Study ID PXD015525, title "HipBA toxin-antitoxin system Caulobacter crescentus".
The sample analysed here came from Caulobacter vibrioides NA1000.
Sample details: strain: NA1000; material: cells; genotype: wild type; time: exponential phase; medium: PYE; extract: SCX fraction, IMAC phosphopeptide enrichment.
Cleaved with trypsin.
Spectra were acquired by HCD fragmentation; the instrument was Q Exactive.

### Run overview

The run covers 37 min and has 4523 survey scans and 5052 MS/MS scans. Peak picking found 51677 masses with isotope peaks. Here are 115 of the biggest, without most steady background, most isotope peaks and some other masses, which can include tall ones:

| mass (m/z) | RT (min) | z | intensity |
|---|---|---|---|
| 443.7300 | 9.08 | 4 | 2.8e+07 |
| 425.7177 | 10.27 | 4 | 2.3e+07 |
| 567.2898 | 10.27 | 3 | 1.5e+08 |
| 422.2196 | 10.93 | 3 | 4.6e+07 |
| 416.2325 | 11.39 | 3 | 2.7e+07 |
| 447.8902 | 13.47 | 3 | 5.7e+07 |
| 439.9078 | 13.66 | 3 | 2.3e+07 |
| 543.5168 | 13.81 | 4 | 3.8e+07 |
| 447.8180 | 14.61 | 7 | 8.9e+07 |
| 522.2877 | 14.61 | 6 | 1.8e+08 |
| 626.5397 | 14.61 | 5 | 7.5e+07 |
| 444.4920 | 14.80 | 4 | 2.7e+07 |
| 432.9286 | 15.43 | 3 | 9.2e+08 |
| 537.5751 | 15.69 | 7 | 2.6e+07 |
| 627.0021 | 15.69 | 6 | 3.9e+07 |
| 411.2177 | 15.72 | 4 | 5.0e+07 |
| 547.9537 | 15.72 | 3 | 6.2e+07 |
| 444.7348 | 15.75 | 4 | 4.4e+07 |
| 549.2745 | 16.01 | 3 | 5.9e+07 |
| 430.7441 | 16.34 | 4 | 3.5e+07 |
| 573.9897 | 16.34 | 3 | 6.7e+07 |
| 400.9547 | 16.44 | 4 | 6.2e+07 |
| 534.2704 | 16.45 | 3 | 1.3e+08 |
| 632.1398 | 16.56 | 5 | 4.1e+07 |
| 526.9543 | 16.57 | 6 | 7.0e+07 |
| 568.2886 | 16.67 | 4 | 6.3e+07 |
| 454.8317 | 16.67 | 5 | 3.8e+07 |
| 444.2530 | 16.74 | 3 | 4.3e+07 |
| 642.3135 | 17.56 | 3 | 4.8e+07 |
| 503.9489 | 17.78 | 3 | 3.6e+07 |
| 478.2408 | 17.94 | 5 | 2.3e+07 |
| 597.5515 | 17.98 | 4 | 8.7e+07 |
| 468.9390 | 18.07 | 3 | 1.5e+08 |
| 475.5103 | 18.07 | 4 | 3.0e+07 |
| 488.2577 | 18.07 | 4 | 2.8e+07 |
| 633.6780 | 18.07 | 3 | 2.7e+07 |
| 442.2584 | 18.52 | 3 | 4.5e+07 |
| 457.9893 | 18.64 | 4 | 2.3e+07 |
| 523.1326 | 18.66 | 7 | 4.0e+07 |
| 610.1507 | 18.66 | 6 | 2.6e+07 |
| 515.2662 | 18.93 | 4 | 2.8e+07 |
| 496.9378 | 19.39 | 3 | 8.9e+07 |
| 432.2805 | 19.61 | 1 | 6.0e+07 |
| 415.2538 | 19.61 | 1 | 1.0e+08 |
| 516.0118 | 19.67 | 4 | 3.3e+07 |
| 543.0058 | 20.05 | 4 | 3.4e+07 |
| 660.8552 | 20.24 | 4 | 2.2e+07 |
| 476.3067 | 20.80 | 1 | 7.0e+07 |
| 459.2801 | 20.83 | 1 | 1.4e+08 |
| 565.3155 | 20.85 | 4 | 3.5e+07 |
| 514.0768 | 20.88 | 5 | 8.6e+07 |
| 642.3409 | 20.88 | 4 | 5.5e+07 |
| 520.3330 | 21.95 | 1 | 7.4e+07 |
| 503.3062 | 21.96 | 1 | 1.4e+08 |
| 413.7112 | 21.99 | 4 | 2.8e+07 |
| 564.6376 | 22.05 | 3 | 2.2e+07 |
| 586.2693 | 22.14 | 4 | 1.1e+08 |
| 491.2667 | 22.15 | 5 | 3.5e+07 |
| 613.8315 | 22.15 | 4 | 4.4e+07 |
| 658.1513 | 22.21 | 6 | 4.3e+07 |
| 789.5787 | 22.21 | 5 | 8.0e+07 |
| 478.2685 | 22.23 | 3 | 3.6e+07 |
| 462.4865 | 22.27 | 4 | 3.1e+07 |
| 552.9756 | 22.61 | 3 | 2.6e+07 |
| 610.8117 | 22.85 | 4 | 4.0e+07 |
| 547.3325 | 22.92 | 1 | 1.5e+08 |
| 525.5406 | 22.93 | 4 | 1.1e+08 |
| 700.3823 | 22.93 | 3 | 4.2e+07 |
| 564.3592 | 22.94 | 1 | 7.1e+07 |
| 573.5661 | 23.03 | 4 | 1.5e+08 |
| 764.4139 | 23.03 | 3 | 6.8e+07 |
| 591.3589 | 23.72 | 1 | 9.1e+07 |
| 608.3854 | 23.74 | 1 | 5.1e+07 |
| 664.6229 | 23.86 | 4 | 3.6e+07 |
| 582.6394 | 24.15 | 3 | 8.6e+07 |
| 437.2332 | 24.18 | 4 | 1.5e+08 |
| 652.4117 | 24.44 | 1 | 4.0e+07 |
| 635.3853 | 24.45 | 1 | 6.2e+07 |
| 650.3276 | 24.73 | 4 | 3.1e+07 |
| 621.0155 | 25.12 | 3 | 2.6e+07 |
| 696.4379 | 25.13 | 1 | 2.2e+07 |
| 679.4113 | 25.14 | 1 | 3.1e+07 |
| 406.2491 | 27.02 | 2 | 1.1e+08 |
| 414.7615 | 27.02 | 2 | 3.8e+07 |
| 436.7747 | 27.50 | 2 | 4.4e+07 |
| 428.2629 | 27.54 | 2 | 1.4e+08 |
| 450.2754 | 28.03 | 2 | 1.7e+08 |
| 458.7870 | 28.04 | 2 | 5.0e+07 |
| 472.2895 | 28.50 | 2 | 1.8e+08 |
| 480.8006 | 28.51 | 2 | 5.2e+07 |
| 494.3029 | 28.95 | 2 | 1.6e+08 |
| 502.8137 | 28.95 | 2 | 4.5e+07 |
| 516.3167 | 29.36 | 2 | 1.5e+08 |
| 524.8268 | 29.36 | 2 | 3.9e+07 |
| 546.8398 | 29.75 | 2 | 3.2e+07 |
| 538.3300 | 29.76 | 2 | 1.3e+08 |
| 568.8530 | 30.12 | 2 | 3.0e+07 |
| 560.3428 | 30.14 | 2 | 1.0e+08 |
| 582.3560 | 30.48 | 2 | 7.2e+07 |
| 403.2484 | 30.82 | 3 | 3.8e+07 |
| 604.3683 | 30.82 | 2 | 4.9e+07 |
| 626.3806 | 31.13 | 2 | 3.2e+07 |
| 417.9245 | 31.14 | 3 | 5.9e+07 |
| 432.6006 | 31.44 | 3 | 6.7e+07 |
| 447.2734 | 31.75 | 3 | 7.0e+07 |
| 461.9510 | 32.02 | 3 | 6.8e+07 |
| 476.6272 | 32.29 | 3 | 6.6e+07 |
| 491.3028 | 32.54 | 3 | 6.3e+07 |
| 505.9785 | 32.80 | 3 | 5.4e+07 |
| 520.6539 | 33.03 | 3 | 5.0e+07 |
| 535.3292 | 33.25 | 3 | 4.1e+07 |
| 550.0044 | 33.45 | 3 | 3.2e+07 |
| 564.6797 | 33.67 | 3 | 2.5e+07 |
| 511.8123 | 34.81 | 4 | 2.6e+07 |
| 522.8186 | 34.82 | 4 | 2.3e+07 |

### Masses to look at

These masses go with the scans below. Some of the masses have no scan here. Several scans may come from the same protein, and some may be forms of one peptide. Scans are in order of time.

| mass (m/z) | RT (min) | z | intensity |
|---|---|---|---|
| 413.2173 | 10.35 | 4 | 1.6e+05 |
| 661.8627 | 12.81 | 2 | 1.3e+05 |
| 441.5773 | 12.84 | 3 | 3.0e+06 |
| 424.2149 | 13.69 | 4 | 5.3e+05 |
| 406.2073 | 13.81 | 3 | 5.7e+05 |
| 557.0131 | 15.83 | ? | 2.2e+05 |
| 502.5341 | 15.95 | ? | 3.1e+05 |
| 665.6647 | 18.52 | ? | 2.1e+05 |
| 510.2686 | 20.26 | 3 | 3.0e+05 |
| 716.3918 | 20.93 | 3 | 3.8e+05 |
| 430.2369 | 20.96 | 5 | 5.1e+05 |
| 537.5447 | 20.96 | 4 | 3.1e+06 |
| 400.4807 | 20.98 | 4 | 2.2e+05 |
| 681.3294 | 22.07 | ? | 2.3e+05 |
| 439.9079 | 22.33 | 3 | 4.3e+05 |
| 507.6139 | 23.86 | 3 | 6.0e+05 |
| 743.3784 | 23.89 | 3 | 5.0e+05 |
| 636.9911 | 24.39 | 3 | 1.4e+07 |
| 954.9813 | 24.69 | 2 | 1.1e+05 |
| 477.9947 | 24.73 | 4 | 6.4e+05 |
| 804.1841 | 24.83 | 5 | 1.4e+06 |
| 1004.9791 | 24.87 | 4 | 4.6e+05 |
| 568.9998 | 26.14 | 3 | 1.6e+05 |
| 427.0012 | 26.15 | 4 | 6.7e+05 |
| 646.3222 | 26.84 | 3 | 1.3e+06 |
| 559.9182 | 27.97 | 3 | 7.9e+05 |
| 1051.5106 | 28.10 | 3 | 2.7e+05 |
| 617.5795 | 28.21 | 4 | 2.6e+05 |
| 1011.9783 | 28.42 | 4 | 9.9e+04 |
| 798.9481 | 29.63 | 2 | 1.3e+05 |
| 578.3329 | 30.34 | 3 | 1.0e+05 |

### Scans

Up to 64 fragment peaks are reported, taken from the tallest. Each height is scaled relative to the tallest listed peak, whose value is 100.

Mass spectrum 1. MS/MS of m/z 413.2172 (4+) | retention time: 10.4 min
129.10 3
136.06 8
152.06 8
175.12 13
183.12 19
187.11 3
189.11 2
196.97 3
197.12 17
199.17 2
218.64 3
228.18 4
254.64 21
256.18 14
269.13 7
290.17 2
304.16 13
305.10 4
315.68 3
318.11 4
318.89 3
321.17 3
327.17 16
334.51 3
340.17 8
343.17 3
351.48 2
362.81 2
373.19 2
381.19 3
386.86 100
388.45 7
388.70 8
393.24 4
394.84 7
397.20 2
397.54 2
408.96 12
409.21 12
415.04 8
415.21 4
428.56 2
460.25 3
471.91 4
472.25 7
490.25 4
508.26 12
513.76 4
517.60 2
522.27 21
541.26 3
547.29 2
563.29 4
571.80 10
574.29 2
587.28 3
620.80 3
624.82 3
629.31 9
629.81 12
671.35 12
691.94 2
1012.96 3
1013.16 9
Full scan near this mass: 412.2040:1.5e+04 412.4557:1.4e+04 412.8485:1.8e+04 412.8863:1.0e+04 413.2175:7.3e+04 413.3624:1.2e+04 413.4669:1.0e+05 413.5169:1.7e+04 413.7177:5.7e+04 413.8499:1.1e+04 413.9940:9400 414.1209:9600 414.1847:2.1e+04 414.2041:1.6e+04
Candidates, best first:
* RVHDVTRDPNGVER - 99%
Protein: Acetolactate synthase small subunit (CCNA_02186, A0A0H3CBE5)
Explained peaks: 175.12: y_1; 304.16: y_2; 460.25: y_4; 574.29: y_5; 671.35: y_6; 522.27: y_9++; 571.80: y_10++; 629.31: y_11++; 256.18: b_2; 393.24: b_3; 197.12: b_3++; 508.26: b_4; 254.64: b_4++; 490.25: b_8++; 327.17: b_8+++; 397.54: b_10+++; 513.76: y_9-NH3++; 563.29: y_10-NH3++; 620.80: y_11-NH3++; 228.18: a_2; 408.96: precursor-NH3++++; 472.25: internal DVTR; 409.21: precursor-NH3++++ iso1; 629.81: y_11++ iso1

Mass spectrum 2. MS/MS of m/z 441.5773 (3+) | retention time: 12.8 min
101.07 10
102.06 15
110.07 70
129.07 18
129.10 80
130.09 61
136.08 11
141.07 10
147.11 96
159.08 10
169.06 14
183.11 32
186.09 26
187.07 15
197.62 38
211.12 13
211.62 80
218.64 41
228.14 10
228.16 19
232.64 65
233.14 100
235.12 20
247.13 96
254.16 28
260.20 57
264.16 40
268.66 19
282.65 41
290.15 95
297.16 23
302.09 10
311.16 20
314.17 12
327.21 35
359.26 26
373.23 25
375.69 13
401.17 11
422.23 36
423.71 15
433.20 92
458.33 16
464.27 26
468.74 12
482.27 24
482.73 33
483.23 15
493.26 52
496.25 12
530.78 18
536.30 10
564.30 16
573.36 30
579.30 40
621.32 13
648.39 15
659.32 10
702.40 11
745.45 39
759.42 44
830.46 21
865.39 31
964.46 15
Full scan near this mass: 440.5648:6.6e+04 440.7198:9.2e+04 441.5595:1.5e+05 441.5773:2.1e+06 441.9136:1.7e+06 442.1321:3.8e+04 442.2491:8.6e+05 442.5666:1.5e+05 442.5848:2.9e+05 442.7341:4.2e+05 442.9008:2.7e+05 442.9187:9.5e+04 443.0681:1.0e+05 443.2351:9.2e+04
Candidates, best first:
* ARHGAAGEDVVLK - 99%
Protein: GTPase Obg/CgtA (cgtA, B8GYI7)
Explained peaks: 147.11: y_1; 260.20: y_2; 359.26: y_3; 458.33: y_4; 573.36: y_5; 702.40: y_6; 759.42: y_7; 830.46: y_8; 228.14: b_2; 183.11: b_3++; 422.23: b_4; 211.62: b_4++; 493.26: b_5; 247.13: b_5++; 564.30: b_6; 282.65: b_6++; 621.32: b_7; 311.16: b_7++; 375.69: b_8++; 865.39: b_9; 433.20: b_9++; 964.46: b_10; 482.73: b_10++; 129.10: y_1-H2O; 130.09: y_1-NH3; 211.12: b_2-NH3; 536.30: a_6; 101.07: internal GA-CO; 129.07: internal GA; 159.08: internal GE-CO; 169.06: internal GE-H2O; 187.07: internal GE; 314.17: internal DVV; 401.17: internal GEDV; 102.06: Imm-E; 110.07: Imm-H
Apparently also in the isolation window: RVAHDPSTLTVK/3 at m/z 441.92, with 327.21: b_3; 464.27: b_4; 579.30: b_5; 648.39: y_6; 745.45: y_7

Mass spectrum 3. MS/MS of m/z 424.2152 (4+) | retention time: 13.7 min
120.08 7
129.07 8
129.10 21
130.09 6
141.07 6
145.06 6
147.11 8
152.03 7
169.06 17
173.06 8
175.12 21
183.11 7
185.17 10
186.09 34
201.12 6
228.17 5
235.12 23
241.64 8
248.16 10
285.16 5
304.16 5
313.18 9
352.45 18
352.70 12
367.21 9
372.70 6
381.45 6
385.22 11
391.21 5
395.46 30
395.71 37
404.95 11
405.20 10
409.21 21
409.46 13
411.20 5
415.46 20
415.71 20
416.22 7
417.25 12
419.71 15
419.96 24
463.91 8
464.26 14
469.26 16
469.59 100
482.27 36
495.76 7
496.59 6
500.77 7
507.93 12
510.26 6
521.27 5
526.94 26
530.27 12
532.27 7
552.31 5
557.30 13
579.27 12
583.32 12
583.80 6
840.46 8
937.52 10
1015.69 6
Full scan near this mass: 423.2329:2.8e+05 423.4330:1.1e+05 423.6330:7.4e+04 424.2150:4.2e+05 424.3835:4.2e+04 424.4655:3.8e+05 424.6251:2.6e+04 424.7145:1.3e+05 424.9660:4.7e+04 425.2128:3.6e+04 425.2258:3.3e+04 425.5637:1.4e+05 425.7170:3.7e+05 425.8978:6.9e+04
Candidates, best first:
* DGDHRLSRPQDLER - 99%
Protein: Palmitoyl-protein thioesterase ABHD10, mitochondrial (CCNA_01105, A0A0H3C5J8)
Explained peaks: 175.12: y_1; 304.16: y_2; 417.25: y_3; 532.27: y_4; 500.77: y_8++; 557.30: y_9++; 469.59: y_11+++; 352.45: y_11++++; 507.93: y_12+++; 526.94: y_13+++; 395.46: y_13++++; 173.06: b_2; 145.06: a_2; 419.71: precursor-H2O++++; 419.96: precursor-NH3++++; 352.70: y_11++++ iso1; 395.71: y_13++++ iso1

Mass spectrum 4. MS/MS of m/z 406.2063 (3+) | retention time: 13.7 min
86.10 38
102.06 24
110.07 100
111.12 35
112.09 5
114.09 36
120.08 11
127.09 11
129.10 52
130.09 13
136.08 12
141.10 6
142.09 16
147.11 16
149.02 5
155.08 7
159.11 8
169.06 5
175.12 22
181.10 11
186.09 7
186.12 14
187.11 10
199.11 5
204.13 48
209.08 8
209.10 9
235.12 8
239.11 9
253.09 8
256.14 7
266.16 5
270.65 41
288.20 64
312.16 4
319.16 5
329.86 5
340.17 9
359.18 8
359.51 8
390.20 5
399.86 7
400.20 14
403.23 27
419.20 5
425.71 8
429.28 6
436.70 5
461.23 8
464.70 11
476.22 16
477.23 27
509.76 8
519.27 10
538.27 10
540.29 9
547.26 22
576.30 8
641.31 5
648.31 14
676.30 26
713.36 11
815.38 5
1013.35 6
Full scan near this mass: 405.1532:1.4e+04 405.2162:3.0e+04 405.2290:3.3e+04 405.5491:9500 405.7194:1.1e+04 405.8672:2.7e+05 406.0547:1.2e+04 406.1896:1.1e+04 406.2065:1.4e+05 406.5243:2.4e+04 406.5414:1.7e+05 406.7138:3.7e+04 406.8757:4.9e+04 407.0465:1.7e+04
Candidates, best first:
* [Formyl]-IGPAHHVSADGK - 85%
Protein: NADH-quinone oxidoreductase chain E (nuoE, A0A0H3C808)
Explained peaks: 147.11: y_1; 204.13: y_2; 319.16: y_3; 390.20: y_4; 477.23: y_5; 576.30: y_6; 713.36: y_7; 425.71: y_8++; 461.23: y_9++; 509.76: y_10++; 340.17: y_10+++; 538.27: y_11++; 359.18: y_11+++; 142.09: b_1; 199.11: b_2; 641.31: b_6; 129.10: y_1-H2O; 130.09: y_1-NH3; 186.12: y_2-H2O; 187.11: y_2-NH3; 181.10: b_2-H2O; 312.16: b_6-H2O++; 114.09: a_1; 400.20: precursor-H2O+++; 127.09: internal GP-CO; 155.08: internal GP; 209.10: internal AH; 86.10: Imm-L/I; 110.07: Imm-H; 359.51: y_11+++ iso1

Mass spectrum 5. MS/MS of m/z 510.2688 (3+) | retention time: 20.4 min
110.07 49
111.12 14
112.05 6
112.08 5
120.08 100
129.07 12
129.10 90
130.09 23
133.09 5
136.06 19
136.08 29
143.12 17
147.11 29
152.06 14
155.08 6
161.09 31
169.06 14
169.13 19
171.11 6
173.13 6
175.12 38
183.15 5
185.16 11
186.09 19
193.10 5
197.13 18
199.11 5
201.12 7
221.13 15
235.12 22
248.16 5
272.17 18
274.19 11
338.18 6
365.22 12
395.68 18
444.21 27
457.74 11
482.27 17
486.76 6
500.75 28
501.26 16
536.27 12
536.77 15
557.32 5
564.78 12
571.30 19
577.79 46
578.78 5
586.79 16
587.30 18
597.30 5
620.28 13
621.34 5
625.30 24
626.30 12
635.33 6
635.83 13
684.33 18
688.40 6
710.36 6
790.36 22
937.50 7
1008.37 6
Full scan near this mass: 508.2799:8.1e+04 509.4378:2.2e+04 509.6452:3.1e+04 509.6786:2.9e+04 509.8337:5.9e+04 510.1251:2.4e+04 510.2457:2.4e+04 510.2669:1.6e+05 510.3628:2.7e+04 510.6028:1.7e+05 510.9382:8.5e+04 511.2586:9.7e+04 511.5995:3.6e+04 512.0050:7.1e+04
Candidates, best first:
* RYFHGEPLATPVAA - 99%
Protein: Gluconate 2-dehydrogenase (CCNA_02230, A0A0H3C9W1)
Explained peaks: 161.09: y_2; 790.36: b_6; 395.68: b_6++; 444.21: b_7++; 500.75: b_8++; 536.27: b_9++; 586.79: b_10++; 635.33: b_11++; 577.79: b_10-H2O++; 110.07: Imm-H; 120.08: Imm-F; 136.08: Imm-Y; 536.77: b_9++ iso1; 587.30: b_10++ iso1

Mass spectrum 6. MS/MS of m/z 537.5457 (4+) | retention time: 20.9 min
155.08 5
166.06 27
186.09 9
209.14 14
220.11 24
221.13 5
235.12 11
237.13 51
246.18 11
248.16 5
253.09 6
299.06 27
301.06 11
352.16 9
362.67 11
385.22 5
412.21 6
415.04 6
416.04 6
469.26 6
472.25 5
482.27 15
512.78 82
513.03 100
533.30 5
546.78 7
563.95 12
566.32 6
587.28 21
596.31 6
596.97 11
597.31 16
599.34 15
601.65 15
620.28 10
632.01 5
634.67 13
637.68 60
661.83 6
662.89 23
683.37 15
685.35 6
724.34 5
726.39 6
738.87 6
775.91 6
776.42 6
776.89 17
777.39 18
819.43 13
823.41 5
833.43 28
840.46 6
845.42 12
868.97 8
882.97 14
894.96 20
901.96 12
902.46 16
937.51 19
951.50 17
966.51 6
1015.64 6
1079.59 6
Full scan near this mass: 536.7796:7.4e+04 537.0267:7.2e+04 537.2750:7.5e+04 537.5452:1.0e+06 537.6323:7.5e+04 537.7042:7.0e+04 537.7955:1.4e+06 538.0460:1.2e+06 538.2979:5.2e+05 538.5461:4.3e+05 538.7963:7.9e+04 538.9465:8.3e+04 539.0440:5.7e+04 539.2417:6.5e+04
Candidates, best first:
* VHDVTRDPNGVERELALVK - 90%
Protein: Acetolactate synthase small subunit (CCNA_02186, A0A0H3CBE5)
Explained peaks: 246.18: y_2; 662.89: y_12++; 566.32: y_15+++; 599.34: y_16+++; 637.68: y_17+++; 683.37: y_18+++; 512.78: y_18++++; 237.13: b_2; 352.16: b_3; 412.21: b_7++; 894.96: b_16++; 596.97: b_16+++; 951.50: b_17++; 634.67: b_17+++; 840.46: y_15-NH3++; 209.14: a_2; 385.22: internal VER; 472.25: internal DVTR; 513.03: y_18++++ iso1; 597.31: b_16+++ iso1

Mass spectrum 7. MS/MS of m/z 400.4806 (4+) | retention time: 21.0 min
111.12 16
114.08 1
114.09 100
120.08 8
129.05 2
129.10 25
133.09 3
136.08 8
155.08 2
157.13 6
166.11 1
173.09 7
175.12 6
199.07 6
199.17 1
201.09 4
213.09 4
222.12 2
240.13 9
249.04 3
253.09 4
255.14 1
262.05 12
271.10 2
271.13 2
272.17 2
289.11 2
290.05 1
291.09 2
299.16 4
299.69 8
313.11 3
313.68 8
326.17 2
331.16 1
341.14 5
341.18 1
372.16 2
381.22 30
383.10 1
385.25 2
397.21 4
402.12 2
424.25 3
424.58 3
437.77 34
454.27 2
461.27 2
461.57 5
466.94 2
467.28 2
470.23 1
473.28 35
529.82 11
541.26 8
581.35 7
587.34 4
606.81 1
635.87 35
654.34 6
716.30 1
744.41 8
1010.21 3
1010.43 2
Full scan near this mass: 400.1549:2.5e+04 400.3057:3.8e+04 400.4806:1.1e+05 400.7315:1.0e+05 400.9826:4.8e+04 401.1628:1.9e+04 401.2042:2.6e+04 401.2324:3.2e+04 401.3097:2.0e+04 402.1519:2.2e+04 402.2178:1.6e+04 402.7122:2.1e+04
Candidates, best first:
* AEKPDLAIYGRLPR - 99%
Protein: Acylamino-acid-releasing enzyme (CCNA_01100, A0A0H3C6H0)
Explained peaks: 175.12: y_1; 272.17: y_2; 299.69: y_5++; 381.22: y_6++; 437.77: y_7++; 473.28: y_8++; 529.82: y_9++; 587.34: y_10++; 635.87: y_11++; 424.25: y_11+++; 466.94: y_12+++; 201.09: b_2; 541.26: b_5; 271.13: b_5++; 654.34: b_6; 255.14: y_2-NH3; 581.35: y_5-NH3; 744.41: y_6-NH3; 173.09: a_2; 213.09: internal PD; 326.17: internal PDL; 341.18: internal KPD; 397.21: internal PDLA; 454.27: internal KPDL; 470.23: internal EKPD; 136.08: Imm-Y; 424.58: y_11+++ iso1; 467.28: y_12+++ iso1

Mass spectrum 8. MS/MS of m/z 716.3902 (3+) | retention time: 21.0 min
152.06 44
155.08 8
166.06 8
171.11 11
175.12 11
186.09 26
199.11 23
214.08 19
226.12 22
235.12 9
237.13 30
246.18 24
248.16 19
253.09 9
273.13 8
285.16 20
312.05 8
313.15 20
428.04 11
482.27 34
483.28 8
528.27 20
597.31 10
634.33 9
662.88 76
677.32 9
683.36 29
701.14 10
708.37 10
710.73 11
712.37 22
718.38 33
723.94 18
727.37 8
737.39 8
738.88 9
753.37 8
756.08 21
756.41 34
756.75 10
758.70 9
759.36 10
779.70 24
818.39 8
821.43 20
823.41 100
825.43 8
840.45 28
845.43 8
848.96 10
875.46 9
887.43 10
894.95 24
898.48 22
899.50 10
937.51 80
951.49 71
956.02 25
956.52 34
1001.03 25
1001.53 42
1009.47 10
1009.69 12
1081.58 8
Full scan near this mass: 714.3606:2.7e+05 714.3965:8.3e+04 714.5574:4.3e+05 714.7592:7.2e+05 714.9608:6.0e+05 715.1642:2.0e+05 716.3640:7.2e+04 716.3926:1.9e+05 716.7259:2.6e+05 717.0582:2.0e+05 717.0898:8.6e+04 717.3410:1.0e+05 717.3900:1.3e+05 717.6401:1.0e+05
Same neutral mass as scan 6, at another charge and at about the same time. Recurring here: scan 6's b_2, b_16++, b_17++, y_2, y_12++ and y_18+++.
Candidates, best first:
* VHDVTRDPNGVERELALVK - 90%
Protein: Acetolactate synthase small subunit (CCNA_02186, A0A0H3CBE5)
Explained peaks: 246.18: y_2; 662.88: y_12++; 956.02: y_17++; 683.36: y_18+++; 237.13: b_2; 226.12: b_4++; 823.41: b_7; 894.95: b_16++; 951.49: b_17++; 1001.03: b_18++; 840.45: y_15-NH3++; 956.52: y_17++ iso1; 1001.53: b_18++ iso1

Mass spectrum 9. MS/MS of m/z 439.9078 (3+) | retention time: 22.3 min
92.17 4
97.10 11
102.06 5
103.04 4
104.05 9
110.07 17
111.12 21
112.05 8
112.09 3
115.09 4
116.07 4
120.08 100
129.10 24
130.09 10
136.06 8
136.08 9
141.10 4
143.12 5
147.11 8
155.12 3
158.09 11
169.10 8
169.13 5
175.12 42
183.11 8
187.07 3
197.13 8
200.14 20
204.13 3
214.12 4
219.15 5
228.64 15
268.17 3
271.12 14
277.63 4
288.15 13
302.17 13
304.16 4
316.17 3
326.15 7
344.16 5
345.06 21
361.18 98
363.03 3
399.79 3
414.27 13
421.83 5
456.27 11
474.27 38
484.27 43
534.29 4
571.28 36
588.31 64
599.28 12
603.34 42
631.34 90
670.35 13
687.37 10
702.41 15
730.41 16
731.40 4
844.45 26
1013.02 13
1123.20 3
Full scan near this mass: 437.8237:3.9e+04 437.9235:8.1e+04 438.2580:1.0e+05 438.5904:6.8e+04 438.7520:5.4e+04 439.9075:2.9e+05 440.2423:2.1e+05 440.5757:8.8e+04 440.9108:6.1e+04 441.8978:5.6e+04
Candidates, best first:
* MRPVFVNIGER - 99%
Protein: Methionine synthase (CCNA_02221, A0A0H3CA50)
Explained peaks: 175.12: y_1; 304.16: y_2; 361.18: y_3; 474.27: y_4; 588.31: y_5; 288.15: b_2; 484.27: b_4; 631.34: b_5; 316.17: b_5++; 730.41: b_6; 844.45: b_7; 158.09: y_1-NH3; 344.16: y_3-NH3; 571.28: y_5-NH3; 670.35: y_6-NH3; 271.12: b_2-NH3; 456.27: a_4; 603.34: a_5; 702.41: a_6; 169.13: internal PV-CO; 187.07: internal GE; 197.13: internal PV; 214.12: internal VN; 102.06: Imm-E; 104.05: Imm-M; 112.09: Imm-R-NH3; 120.08: Imm-F

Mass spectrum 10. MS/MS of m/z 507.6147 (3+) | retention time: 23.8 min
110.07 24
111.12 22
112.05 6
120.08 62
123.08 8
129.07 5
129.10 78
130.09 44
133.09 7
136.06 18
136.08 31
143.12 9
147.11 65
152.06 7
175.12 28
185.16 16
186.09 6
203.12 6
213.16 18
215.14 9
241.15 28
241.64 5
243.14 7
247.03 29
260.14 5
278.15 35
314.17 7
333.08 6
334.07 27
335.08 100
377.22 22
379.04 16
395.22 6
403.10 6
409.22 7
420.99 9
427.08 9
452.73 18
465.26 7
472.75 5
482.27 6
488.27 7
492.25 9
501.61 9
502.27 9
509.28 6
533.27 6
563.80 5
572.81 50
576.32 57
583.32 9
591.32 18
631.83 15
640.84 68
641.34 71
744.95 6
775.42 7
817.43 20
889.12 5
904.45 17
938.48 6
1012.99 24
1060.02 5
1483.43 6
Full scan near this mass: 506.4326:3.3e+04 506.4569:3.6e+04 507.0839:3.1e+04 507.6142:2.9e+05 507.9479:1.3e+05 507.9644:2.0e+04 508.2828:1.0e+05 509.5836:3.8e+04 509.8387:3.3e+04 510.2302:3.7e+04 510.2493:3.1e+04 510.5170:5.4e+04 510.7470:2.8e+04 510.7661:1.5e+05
Candidates, best first:
* [Formyl]-VLEGRPHIVDVMK - 80%
Protein: Carbamoyl phosphate synthase large chain (carB, Q9A4D6), if the peptide is right
Explained peaks: 147.11: y_1; 278.15: y_2; 377.22: y_3; 492.25: y_4; 591.32: y_5; 576.32: y_10++; 640.84: y_11++; 465.26: y_12+++; 241.15: b_2; 583.32: b_5; 817.43: b_7; 409.22: b_7++; 572.81: b_10++; 129.10: y_1-H2O; 130.09: y_1-NH3; 260.14: y_2-H2O; 631.83: y_11-H2O++; 213.16: a_2; 501.61: precursor-H2O+++; 314.17: internal VDV; 110.07: Imm-H; 641.34: y_11++ iso1

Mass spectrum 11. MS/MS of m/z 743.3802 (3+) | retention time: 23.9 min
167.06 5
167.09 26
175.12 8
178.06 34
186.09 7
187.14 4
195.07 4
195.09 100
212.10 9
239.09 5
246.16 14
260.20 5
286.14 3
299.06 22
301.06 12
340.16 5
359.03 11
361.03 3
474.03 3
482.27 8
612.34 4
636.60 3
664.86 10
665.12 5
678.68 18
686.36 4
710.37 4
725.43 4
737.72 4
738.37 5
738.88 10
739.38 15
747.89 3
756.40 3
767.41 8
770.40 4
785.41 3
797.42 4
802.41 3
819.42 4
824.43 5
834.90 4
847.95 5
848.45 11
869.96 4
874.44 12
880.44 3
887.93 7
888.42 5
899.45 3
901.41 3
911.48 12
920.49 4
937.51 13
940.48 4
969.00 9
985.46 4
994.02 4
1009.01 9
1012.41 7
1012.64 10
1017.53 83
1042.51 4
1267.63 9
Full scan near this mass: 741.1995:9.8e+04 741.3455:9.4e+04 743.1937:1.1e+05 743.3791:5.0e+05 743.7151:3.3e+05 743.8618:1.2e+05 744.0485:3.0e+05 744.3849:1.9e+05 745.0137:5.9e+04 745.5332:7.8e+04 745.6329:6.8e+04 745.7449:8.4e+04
Candidates, best first:
* GHPNQTVSQQRLDGFMTALK - 90%
Protein: Transcriptional regulator xylR (xylR, A0A0H3CCI6)
Explained peaks: 260.20: y_2; 767.41: y_7; 747.89: y_13++; 797.42: y_14++; 847.95: y_15++; 969.00: y_17++; 1017.53: y_18++; 678.68: y_18+++; 195.09: b_2; 738.88: y_13-H2O++; 739.38: y_13-NH3++; 1009.01: y_18-NH3++; 167.09: a_2; 212.10: internal PN; 286.14: internal LDG; 340.16: internal PNQ

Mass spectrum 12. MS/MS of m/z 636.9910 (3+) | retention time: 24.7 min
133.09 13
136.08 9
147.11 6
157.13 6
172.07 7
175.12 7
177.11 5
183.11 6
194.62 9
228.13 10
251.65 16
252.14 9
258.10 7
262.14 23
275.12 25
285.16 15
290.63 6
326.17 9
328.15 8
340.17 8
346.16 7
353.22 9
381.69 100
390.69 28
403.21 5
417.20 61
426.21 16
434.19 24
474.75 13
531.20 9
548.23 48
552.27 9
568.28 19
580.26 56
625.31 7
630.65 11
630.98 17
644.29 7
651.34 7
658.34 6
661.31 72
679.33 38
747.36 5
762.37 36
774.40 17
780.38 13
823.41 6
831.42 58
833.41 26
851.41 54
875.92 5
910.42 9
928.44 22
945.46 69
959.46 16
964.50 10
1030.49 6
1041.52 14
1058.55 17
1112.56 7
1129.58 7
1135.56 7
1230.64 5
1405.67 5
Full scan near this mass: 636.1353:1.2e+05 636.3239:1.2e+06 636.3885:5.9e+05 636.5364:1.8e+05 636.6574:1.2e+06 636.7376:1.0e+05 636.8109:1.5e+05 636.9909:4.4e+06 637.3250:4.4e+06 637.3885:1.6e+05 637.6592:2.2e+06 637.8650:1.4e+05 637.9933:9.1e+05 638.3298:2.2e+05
Candidates, best first:
* HHAAYVTALNGLLNGDDK - 99%
Protein: Superoxide dismutase (CCNA_03672, A0A0H3CDZ7)
Explained peaks: 147.11: y_1; 262.14: y_2; 434.19: y_4; 548.23: y_5; 661.31: y_6; 774.40: y_7; 831.42: y_8; 945.46: y_9; 1058.55: y_10; 1129.58: y_11; 1230.64: y_12; 275.12: b_2; 346.16: b_3; 417.20: b_4; 580.26: b_5; 290.63: b_5++; 679.33: b_6; 340.17: b_6++; 780.38: b_7; 390.69: b_7++; 851.41: b_8; 426.21: b_8++; 964.50: b_9; 1135.56: b_11; 568.28: b_11++; 531.20: y_5-NH3; 644.29: y_6-NH3; 928.44: y_9-NH3; 1041.52: y_10-NH3; 1112.56: y_11-NH3; 328.15: b_3-H2O; 762.37: b_7-H2O; 381.69: b_7-H2O++; 833.41: b_8-H2O; 552.27: a_5; 651.34: a_6; 823.41: a_8; 630.98: precursor-H2O+++; 172.07: internal NG; 228.13: internal LN; 285.16: internal LNG; 136.08: Imm-Y
Apparently also in the isolation window: RMLQESVDALFDNGRR/3 at m/z 636.32, with 175.12: y_1; 658.34: b_5; 959.46: b_8; 1030.49: b_9; 1405.67: b_12

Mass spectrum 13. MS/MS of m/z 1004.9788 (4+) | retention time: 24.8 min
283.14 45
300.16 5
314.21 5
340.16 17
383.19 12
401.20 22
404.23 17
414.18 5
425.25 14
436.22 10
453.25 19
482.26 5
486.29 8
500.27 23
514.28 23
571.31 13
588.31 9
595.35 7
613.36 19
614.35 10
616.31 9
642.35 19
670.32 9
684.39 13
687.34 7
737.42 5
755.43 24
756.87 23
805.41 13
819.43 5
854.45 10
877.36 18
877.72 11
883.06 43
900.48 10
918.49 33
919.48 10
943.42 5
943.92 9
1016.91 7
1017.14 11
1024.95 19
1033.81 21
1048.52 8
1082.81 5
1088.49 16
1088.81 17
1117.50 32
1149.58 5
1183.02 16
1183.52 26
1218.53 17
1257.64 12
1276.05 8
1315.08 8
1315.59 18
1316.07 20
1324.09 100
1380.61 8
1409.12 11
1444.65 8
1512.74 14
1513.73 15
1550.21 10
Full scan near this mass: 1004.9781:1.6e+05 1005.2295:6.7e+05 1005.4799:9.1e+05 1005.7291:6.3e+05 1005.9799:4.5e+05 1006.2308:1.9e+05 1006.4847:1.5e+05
Candidates, best first:
* IADTLVAAYPNAGLPNAMGQYDEEPHETGHALHEWAK - 99%
Protein: Methionine synthase (CCNA_02222, A0A0H3CBH9)
Explained peaks: 404.23: y_3; 670.32: y_5; 854.45: y_7; 1048.52: y_9; 1149.58: y_10; 1512.74: y_13; 756.87: y_13++; 943.42: y_16++; 1024.95: y_17++; 1117.50: y_19++; 1183.02: y_20++; 1218.53: y_21++; 1324.09: y_23++; 883.06: y_23+++; 1380.61: y_24++; 1409.12: y_25++; 1444.65: y_26++; 1550.21: y_28++; 1033.81: y_28+++; 300.16: b_3; 401.20: b_4; 514.28: b_5; 613.36: b_6; 684.39: b_7; 755.43: b_8; 918.49: b_9; 1257.64: b_13; 1315.08: y_23-H2O++; 1315.59: y_23-NH3++; 383.19: b_4-H2O; 595.35: b_6-H2O; 737.42: b_8-H2O; 900.48: b_9-H2O; 486.29: a_5; 283.14: internal PNA; 314.21: internal TLV; 340.16: internal PNAG; 414.18: internal PNAM; 453.25: internal PNAGL; 943.92: y_16++ iso1; 1183.52: y_20++ iso1

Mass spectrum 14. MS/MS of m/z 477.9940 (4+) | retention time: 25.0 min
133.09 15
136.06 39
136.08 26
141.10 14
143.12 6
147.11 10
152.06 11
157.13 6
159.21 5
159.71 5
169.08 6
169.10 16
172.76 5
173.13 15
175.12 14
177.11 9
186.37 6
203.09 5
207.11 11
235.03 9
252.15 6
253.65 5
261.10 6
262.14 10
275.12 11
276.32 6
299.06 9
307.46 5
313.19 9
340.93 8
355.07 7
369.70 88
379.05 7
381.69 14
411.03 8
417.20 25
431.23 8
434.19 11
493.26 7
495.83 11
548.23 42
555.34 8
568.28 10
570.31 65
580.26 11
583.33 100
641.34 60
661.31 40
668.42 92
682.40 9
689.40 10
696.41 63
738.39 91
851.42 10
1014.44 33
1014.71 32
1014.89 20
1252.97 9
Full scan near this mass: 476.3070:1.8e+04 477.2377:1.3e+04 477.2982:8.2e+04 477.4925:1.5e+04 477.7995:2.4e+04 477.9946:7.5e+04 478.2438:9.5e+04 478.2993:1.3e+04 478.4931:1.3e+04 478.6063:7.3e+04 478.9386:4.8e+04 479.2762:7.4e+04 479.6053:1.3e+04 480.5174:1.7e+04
Same neutral mass as scan 12, in a different charge state and at about the same time. The peaks in common include scan 12's b_5, b_8, b_11++, y_1, y_2, y_4, y_5 and y_6.
Candidates, best first:
* HHAAYVTALNGLLNGDDK - 99%
Protein: Superoxide dismutase (CCNA_03672, A0A0H3CDZ7)
Explained peaks: 147.11: y_1; 262.14: y_2; 434.19: y_4; 548.23: y_5; 661.31: y_6; 275.12: b_2; 417.20: b_4; 580.26: b_5; 851.42: b_8; 568.28: b_11++; 738.39: b_14++; 381.69: b_7-H2O++; 136.08: Imm-Y

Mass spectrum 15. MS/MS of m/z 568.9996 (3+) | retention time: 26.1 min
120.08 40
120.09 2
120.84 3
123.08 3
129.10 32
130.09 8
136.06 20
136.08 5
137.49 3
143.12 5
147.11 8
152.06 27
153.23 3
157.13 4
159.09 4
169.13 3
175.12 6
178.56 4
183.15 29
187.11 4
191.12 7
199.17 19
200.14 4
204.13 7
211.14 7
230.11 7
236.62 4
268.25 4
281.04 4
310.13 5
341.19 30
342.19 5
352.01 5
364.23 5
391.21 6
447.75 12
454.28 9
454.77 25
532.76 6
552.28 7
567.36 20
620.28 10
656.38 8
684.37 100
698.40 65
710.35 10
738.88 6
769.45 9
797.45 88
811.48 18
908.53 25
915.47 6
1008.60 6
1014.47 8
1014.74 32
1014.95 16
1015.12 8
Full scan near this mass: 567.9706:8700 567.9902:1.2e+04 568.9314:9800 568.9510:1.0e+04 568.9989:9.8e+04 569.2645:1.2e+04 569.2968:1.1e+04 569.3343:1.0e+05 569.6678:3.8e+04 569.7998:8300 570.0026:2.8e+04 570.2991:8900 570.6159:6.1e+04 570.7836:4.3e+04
Candidates, best first:
* LADRVEIPIMLIHGK - 99%
Protein: Acylamino-acid-releasing enzyme (CCNA_01100, A0A0H3C6H0)
Explained peaks: 147.11: y_1; 204.13: y_2; 341.19: y_3; 454.28: y_4; 567.36: y_5; 698.40: y_6; 811.48: y_7; 908.53: y_8; 454.77: y_8++; 684.37: b_6; 797.45: b_7; 447.75: b_8++; 129.10: y_1-H2O; 130.09: y_1-NH3; 187.11: y_2-NH3; 157.13: a_2; 769.45: a_7; 183.15: internal IP-CO; 211.14: internal IP; 364.23: internal LIH

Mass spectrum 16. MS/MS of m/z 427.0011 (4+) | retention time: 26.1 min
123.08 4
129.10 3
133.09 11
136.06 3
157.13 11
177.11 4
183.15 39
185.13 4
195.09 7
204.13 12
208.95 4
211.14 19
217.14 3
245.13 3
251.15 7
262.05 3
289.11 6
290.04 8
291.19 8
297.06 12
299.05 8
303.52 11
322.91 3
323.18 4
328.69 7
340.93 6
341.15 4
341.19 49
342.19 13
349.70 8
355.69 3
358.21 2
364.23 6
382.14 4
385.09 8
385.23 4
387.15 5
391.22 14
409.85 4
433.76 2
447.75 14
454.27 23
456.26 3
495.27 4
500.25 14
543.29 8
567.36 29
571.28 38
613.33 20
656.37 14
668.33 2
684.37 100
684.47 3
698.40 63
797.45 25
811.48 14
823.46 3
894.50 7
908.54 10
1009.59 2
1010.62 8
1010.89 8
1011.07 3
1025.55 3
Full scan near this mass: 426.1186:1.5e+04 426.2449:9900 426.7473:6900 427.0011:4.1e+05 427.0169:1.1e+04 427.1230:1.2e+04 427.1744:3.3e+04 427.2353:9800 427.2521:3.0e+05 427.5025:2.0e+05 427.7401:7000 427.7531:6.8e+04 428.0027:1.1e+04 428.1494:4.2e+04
The same neutral mass as scan 15, at another charge and at about the same time. The peaks in common include scan 15's b_8++, y_2, y_3, y_4, y_5, y_6, y_7 and y_8.
Candidates, best first:
* LADRVEIPIMLIHGK - 99%
Protein: Acylamino-acid-releasing enzyme (CCNA_01100, A0A0H3C6H0)
Explained peaks: 204.13: y_2; 341.19: y_3; 454.27: y_4; 567.36: y_5; 698.40: y_6; 349.70: y_6++; 811.48: y_7; 908.54: y_8; 303.52: y_8+++; 185.13: b_2; 456.26: b_4; 684.37: b_6; 797.45: b_7; 894.50: b_8; 447.75: b_8++; 129.10: y_1-H2O; 323.18: y_3-H2O; 157.13: a_2; 656.37: a_6; 183.15: internal IP-CO; 195.09: internal HG; 211.14: internal IP; 217.14: internal IM-CO; 245.13: internal IM; 251.15: internal IH; 358.21: internal IML; 364.23: internal LIH; 495.27: internal MLIH; 500.25: internal DRVE

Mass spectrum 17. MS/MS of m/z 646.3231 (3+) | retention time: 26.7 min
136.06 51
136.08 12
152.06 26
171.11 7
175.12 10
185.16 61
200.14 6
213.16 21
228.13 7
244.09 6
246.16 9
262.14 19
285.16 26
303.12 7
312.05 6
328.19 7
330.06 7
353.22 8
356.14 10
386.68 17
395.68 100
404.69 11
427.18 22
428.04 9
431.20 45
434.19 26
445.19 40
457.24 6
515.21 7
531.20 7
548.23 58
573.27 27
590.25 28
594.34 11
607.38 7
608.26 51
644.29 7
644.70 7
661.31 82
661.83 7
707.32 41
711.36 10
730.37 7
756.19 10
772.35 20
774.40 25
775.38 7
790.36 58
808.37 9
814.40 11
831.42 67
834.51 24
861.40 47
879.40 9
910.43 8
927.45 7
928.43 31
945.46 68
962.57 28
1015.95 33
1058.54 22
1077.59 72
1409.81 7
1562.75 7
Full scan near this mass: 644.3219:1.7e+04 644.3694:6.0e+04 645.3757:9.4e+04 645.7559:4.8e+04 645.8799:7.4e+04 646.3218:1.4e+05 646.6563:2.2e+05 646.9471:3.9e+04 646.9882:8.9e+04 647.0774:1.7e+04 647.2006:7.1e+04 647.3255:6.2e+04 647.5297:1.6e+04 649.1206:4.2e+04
Compared with scan 12, this peptide measures about 28.00 Da heavier. The peaks in common include scan 12's y_2, y_4, y_5, y_6, y_7, y_8, y_9 and y_10. Moved by the same mass: scan 12's b_2 to 303.12, b_4 to 445.19, b_5 to 608.26, b_6 to 707.32, b_7 to 808.37.
Candidates, best first:
* [Formyl]-HHAAYVTALNGLLNGDDK - 75%
Protein: Superoxide dismutase (CCNA_03672, A0A0H3CDZ7), if the peptide is right
Explained peaks: 262.14: y_2; 434.19: y_4; 548.23: y_5; 661.31: y_6; 774.40: y_7; 831.42: y_8; 945.46: y_9; 1058.54: y_10; 303.12: b_2; 445.19: b_4; 608.26: b_5; 707.32: b_6; 808.37: b_7; 404.69: b_7++; 879.40: b_8; 531.20: y_5-NH3; 644.29: y_6-NH3; 814.40: y_8-NH3; 927.45: y_9-H2O; 928.43: y_9-NH3; 356.14: b_3-H2O; 427.18: b_4-H2O; 590.25: b_5-H2O; 790.36: b_7-H2O; 395.68: b_7-H2O++; 861.40: b_8-H2O; 431.20: b_8-H2O++; 573.27: b_11-H2O++; 171.11: internal GL; 200.14: internal LN-CO; 228.13: internal LN; 285.16: internal LNG; 136.08: Imm-Y

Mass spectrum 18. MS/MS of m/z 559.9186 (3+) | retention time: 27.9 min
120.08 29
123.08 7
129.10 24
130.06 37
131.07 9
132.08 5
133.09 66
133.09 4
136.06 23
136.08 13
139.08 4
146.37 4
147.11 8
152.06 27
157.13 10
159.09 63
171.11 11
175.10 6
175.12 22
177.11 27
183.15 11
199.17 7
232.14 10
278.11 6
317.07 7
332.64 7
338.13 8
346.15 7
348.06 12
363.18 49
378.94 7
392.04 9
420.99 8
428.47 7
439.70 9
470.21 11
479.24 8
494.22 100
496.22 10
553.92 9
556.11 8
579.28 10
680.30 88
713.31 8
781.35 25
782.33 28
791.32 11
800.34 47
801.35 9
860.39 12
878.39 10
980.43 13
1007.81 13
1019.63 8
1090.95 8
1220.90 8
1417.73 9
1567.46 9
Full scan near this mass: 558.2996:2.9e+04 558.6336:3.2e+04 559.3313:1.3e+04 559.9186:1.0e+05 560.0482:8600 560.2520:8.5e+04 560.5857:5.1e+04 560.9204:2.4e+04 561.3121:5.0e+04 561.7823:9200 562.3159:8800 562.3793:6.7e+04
Candidates, best first:
* AGGFHGWSPTWMMGR - 99%
Protein: Gluconate 2-dehydrogenase/glyoxylate reductase/hydroxypyruvate reductase (CCNA_03838, A0A0H3CE75)
Explained peaks: 175.12: y_1; 232.14: y_2; 363.18: y_3; 494.22: y_4; 680.30: y_5; 781.35: y_6; 878.39: y_7; 439.70: y_7++; 470.21: b_5; 713.31: b_7; 800.34: b_8; 346.15: y_3-NH3; 860.39: y_7-H2O; 782.33: b_8-H2O; 980.43: b_10-H2O; 553.92: precursor-H2O+++; 120.08: Imm-F; 159.09: Imm-W

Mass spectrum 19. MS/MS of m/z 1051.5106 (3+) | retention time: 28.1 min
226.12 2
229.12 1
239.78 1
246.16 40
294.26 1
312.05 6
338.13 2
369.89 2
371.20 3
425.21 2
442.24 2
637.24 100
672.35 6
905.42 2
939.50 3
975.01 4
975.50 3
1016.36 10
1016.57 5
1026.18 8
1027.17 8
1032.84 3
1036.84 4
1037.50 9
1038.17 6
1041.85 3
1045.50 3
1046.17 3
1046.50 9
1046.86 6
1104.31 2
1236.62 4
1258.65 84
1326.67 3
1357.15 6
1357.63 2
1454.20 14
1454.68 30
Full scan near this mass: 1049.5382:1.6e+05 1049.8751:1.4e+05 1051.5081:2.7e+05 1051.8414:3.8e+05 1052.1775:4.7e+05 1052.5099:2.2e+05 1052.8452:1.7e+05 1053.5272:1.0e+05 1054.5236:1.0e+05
Candidates, best first: unidentified

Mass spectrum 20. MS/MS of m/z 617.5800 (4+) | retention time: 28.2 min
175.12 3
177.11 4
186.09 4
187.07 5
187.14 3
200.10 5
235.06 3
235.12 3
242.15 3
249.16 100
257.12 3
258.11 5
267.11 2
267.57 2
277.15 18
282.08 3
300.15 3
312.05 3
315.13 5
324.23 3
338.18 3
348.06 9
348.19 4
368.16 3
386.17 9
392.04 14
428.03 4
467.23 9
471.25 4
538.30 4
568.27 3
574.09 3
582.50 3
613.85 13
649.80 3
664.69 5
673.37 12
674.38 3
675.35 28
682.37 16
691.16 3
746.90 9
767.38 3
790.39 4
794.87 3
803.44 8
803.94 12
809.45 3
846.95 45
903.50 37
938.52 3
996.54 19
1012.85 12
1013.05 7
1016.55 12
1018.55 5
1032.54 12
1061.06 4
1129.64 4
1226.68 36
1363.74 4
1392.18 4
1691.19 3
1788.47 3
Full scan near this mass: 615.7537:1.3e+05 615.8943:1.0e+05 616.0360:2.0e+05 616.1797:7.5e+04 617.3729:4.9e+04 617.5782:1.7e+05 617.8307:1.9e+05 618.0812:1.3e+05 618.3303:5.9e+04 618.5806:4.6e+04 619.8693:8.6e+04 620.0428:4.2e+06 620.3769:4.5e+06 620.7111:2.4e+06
Candidates, best first:
* YIAGAGEISLEHPILLDHYLSR - 99%
Protein: Carbamoyl phosphate synthase large chain (carB, Q9A4D6)
Explained peaks: 175.12: y_1; 538.30: y_4; 675.35: y_5; 338.18: y_5++; 790.39: y_6; 1016.55: y_8; 1129.64: y_9; 1226.68: y_10; 613.85: y_10++; 1363.74: y_11; 682.37: y_11++; 746.90: y_12++; 803.44: y_13++; 846.95: y_14++; 903.50: y_15++; 996.54: y_17++; 664.69: y_17+++; 277.15: b_2; 348.19: b_3; 673.37: y_11-H2O++; 249.16: a_2; 186.09: internal GAG; 187.07: internal GE; 200.10: internal AGA; 235.12: internal HP; 242.15: internal IAG; 257.12: internal AGAG; 258.11: internal AGE; 267.11: internal EH; 300.15: internal GEI; 315.13: internal GAGE; 324.23: internal PIL; 467.23: internal SLEH; 803.94: y_13++ iso1

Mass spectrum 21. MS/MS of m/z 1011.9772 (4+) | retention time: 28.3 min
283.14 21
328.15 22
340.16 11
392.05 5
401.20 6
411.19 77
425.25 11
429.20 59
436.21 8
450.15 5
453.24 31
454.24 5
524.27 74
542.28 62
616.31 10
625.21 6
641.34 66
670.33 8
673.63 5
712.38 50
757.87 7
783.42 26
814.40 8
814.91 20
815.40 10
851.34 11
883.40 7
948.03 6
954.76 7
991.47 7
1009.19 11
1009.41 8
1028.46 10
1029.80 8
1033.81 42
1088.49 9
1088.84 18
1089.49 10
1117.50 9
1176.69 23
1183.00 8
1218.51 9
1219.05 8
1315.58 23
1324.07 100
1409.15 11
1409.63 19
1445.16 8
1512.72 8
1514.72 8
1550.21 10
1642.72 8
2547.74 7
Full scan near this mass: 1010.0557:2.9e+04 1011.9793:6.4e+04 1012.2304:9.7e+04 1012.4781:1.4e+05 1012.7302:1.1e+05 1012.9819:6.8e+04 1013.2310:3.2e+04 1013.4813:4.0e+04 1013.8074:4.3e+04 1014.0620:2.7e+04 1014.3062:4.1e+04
Candidates, best first:
* [Formyl]-IADTLVAAYPNAGLPNAMGQYDEEPHETGHALHEWAK - 40%
Protein: Methionine synthase (CCNA_02222, A0A0H3CBH9), if the peptide is right
Explained peaks: 670.33: y_5; 1512.72: y_13; 1117.50: y_19++; 1183.00: y_20++; 1218.51: y_21++; 1324.07: y_23++; 1409.15: y_25++; 1550.21: y_28++; 1033.81: y_28+++; 328.15: b_3; 429.20: b_4; 542.28: b_5; 641.34: b_6; 712.38: b_7; 783.42: b_8; 1315.58: y_23-NH3++; 411.19: b_4-H2O; 524.27: b_5-H2O; 401.20: a_4; 283.14: internal PNA; 340.16: internal PNAG; 453.24: internal PNAGL

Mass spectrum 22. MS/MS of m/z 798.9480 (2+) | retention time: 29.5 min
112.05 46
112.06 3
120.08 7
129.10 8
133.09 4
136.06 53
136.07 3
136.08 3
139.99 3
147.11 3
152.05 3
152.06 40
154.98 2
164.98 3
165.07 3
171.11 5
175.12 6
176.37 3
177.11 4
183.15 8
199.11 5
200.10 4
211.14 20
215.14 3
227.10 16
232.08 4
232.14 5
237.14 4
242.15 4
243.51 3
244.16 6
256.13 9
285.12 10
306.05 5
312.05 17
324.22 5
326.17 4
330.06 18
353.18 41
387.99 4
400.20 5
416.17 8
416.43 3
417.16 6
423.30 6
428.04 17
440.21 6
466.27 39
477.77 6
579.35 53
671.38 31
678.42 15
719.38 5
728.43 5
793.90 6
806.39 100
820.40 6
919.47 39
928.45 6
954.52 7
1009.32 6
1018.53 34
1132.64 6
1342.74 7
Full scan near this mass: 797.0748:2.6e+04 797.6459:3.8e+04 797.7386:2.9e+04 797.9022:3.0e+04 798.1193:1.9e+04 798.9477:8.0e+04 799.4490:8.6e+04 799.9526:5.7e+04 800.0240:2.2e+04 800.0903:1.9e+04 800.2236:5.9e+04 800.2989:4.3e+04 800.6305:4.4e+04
Candidates, best first:
* [Formyl]-NLPLIVLPHGGPEGR - 90%
Protein: Acylamino-acid-releasing enzyme (CCNA_01100, A0A0H3C6H0)
Explained peaks: 175.12: y_1; 232.14: y_2; 806.39: y_8; 919.47: y_9; 1018.53: y_10; 671.38: y_13++; 256.13: b_2; 353.18: b_3; 466.27: b_4; 579.35: b_5; 678.42: b_6; 183.15: internal LP-CO; 199.11: internal PE-CO; 211.14: internal LP; 227.10: internal PE; 324.22: internal LPL; 423.30: internal PLIV

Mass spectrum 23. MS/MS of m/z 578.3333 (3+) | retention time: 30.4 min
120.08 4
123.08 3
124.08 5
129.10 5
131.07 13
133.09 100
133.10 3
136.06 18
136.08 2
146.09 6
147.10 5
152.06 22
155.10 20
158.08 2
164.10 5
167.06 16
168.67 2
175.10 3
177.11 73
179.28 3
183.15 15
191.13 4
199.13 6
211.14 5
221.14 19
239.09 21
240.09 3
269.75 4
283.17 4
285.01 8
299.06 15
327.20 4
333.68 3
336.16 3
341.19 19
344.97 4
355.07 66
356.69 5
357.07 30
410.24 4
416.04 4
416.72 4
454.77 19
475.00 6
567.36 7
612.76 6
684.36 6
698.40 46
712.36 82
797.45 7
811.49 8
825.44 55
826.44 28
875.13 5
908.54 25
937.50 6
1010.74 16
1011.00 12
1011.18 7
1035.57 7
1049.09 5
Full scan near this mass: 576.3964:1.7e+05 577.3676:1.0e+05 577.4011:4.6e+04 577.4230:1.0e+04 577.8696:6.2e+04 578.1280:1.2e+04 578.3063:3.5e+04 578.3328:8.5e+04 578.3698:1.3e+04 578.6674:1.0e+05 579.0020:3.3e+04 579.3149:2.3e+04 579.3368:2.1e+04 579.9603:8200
Candidates, best first:
* [Formyl]-LADRVEIPIMLIHGK - 35%
Protein: Acylamino-acid-releasing enzyme (CCNA_01100, A0A0H3C6H0), if the peptide is right
Explained peaks: 341.19: y_3; 567.36: y_5; 698.40: y_6; 811.49: y_7; 908.54: y_8; 454.77: y_8++; 712.36: b_6; 356.69: b_6++; 825.44: b_7; 1035.57: b_9; 129.10: y_1-H2O; 684.36: a_6; 797.45: a_7

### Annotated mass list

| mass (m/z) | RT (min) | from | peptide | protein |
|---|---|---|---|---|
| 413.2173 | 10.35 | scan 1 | RVHDVTRDPNGVER | Acetolactate synthase small subunit (A0A0H3CBE5) |
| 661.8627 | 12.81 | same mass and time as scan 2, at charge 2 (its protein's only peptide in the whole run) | ARHGAAGEDVVLK | cgtA (rests on one peptide) |
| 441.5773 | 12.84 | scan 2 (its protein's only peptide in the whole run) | ARHGAAGEDVVLK | cgtA (rests on one peptide) |
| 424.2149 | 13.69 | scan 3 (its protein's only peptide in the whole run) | DGDHRLSRPQDLER | Palmitoyl-protein thioesterase ABHD10, mitochondrial (A0A0H3C5J8) (rests on one peptide) |
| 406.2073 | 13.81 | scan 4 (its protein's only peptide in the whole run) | [Formyl]-IGPAHHVSADGK | nuoE (rests on one peptide) |
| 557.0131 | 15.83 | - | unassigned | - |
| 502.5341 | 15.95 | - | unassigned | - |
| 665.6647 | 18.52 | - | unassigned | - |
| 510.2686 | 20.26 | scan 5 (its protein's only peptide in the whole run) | RYFHGEPLATPVAA | Gluconate 2-dehydrogenase (A0A0H3C9W1) (rests on one peptide) |
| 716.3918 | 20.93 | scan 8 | VHDVTRDPNGVERELALVK | Acetolactate synthase small subunit (A0A0H3CBE5) |
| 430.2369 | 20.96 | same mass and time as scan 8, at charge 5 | VHDVTRDPNGVERELALVK | Acetolactate synthase small subunit (A0A0H3CBE5) |
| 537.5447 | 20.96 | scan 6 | VHDVTRDPNGVERELALVK | Acetolactate synthase small subunit (A0A0H3CBE5) |
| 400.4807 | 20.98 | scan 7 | AEKPDLAIYGRLPR | Acylamino-acid-releasing enzyme (A0A0H3C6H0) |
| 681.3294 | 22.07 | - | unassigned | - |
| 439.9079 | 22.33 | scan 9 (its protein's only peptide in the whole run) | MRPVFVNIGER | Methionine synthase (A0A0H3CA50) (rests on one peptide) |
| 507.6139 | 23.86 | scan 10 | [Formyl]-VLEGRPHIVDVMK (uncertain) | carB, if the peptide is right |
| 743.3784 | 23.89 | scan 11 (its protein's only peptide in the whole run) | GHPNQTVSQQRLDGFMTALK | xylR (rests on one peptide) |
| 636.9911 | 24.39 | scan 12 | HHAAYVTALNGLLNGDDK | Superoxide dismutase (A0A0H3CDZ7) |
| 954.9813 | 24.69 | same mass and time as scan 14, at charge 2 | HHAAYVTALNGLLNGDDK | Superoxide dismutase (A0A0H3CDZ7) |
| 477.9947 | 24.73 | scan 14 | HHAAYVTALNGLLNGDDK | Superoxide dismutase (A0A0H3CDZ7) |
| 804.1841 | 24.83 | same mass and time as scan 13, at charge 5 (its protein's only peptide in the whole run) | IADTLVAAYPNAGLPNAMGQYDEEPHETGHALHEWAK | Methionine synthase (A0A0H3CBH9) (rests on one peptide) |
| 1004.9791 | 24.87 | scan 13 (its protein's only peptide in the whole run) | IADTLVAAYPNAGLPNAMGQYDEEPHETGHALHEWAK | Methionine synthase (A0A0H3CBH9) (rests on one peptide) |
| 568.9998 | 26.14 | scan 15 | LADRVEIPIMLIHGK | Acylamino-acid-releasing enzyme (A0A0H3C6H0) |
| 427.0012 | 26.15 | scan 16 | LADRVEIPIMLIHGK | Acylamino-acid-releasing enzyme (A0A0H3C6H0) |
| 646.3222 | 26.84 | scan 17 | [Formyl]-HHAAYVTALNGLLNGDDK (uncertain) | Superoxide dismutase (A0A0H3CDZ7), if the peptide is right |
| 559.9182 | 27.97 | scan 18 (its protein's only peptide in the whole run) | AGGFHGWSPTWMMGR | Gluconate 2-dehydrogenase/glyoxylate reductase/hydroxypyruvate reductase (A0A0H3CE75) (rests on one peptide) |
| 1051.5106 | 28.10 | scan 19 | unassigned | - |
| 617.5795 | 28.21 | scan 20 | YIAGAGEISLEHPILLDHYLSR | carB |
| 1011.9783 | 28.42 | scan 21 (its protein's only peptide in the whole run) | [Formyl]-IADTLVAAYPNAGLPNAMGQYDEEPHETGHALHEWAK (only a guess) | Methionine synthase (A0A0H3CBH9), if the peptide is right (rests on one peptide) |
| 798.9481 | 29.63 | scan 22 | [Formyl]-NLPLIVLPHGGPEGR | Acylamino-acid-releasing enzyme (A0A0H3C6H0) |
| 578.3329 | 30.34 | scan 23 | [Formyl]-LADRVEIPIMLIHGK (only a guess) | Acylamino-acid-releasing enzyme (A0A0H3C6H0), if the peptide is right |

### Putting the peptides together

- Scans 1, 6 and 8: 2 peptides of Acetolactate synthase small subunit (CCNA_02186, A0A0H3CBE5). These scans cover residues 95-114 of its 185 residues.
- Scans 7, 15, 16 and 22: 3 peptides of Acylamino-acid-releasing enzyme (CCNA_01100, A0A0H3C6H0). These scans cover residues 21-34, 407-421 and 568-582 of its 642 residues. Scan 23 may belong here too.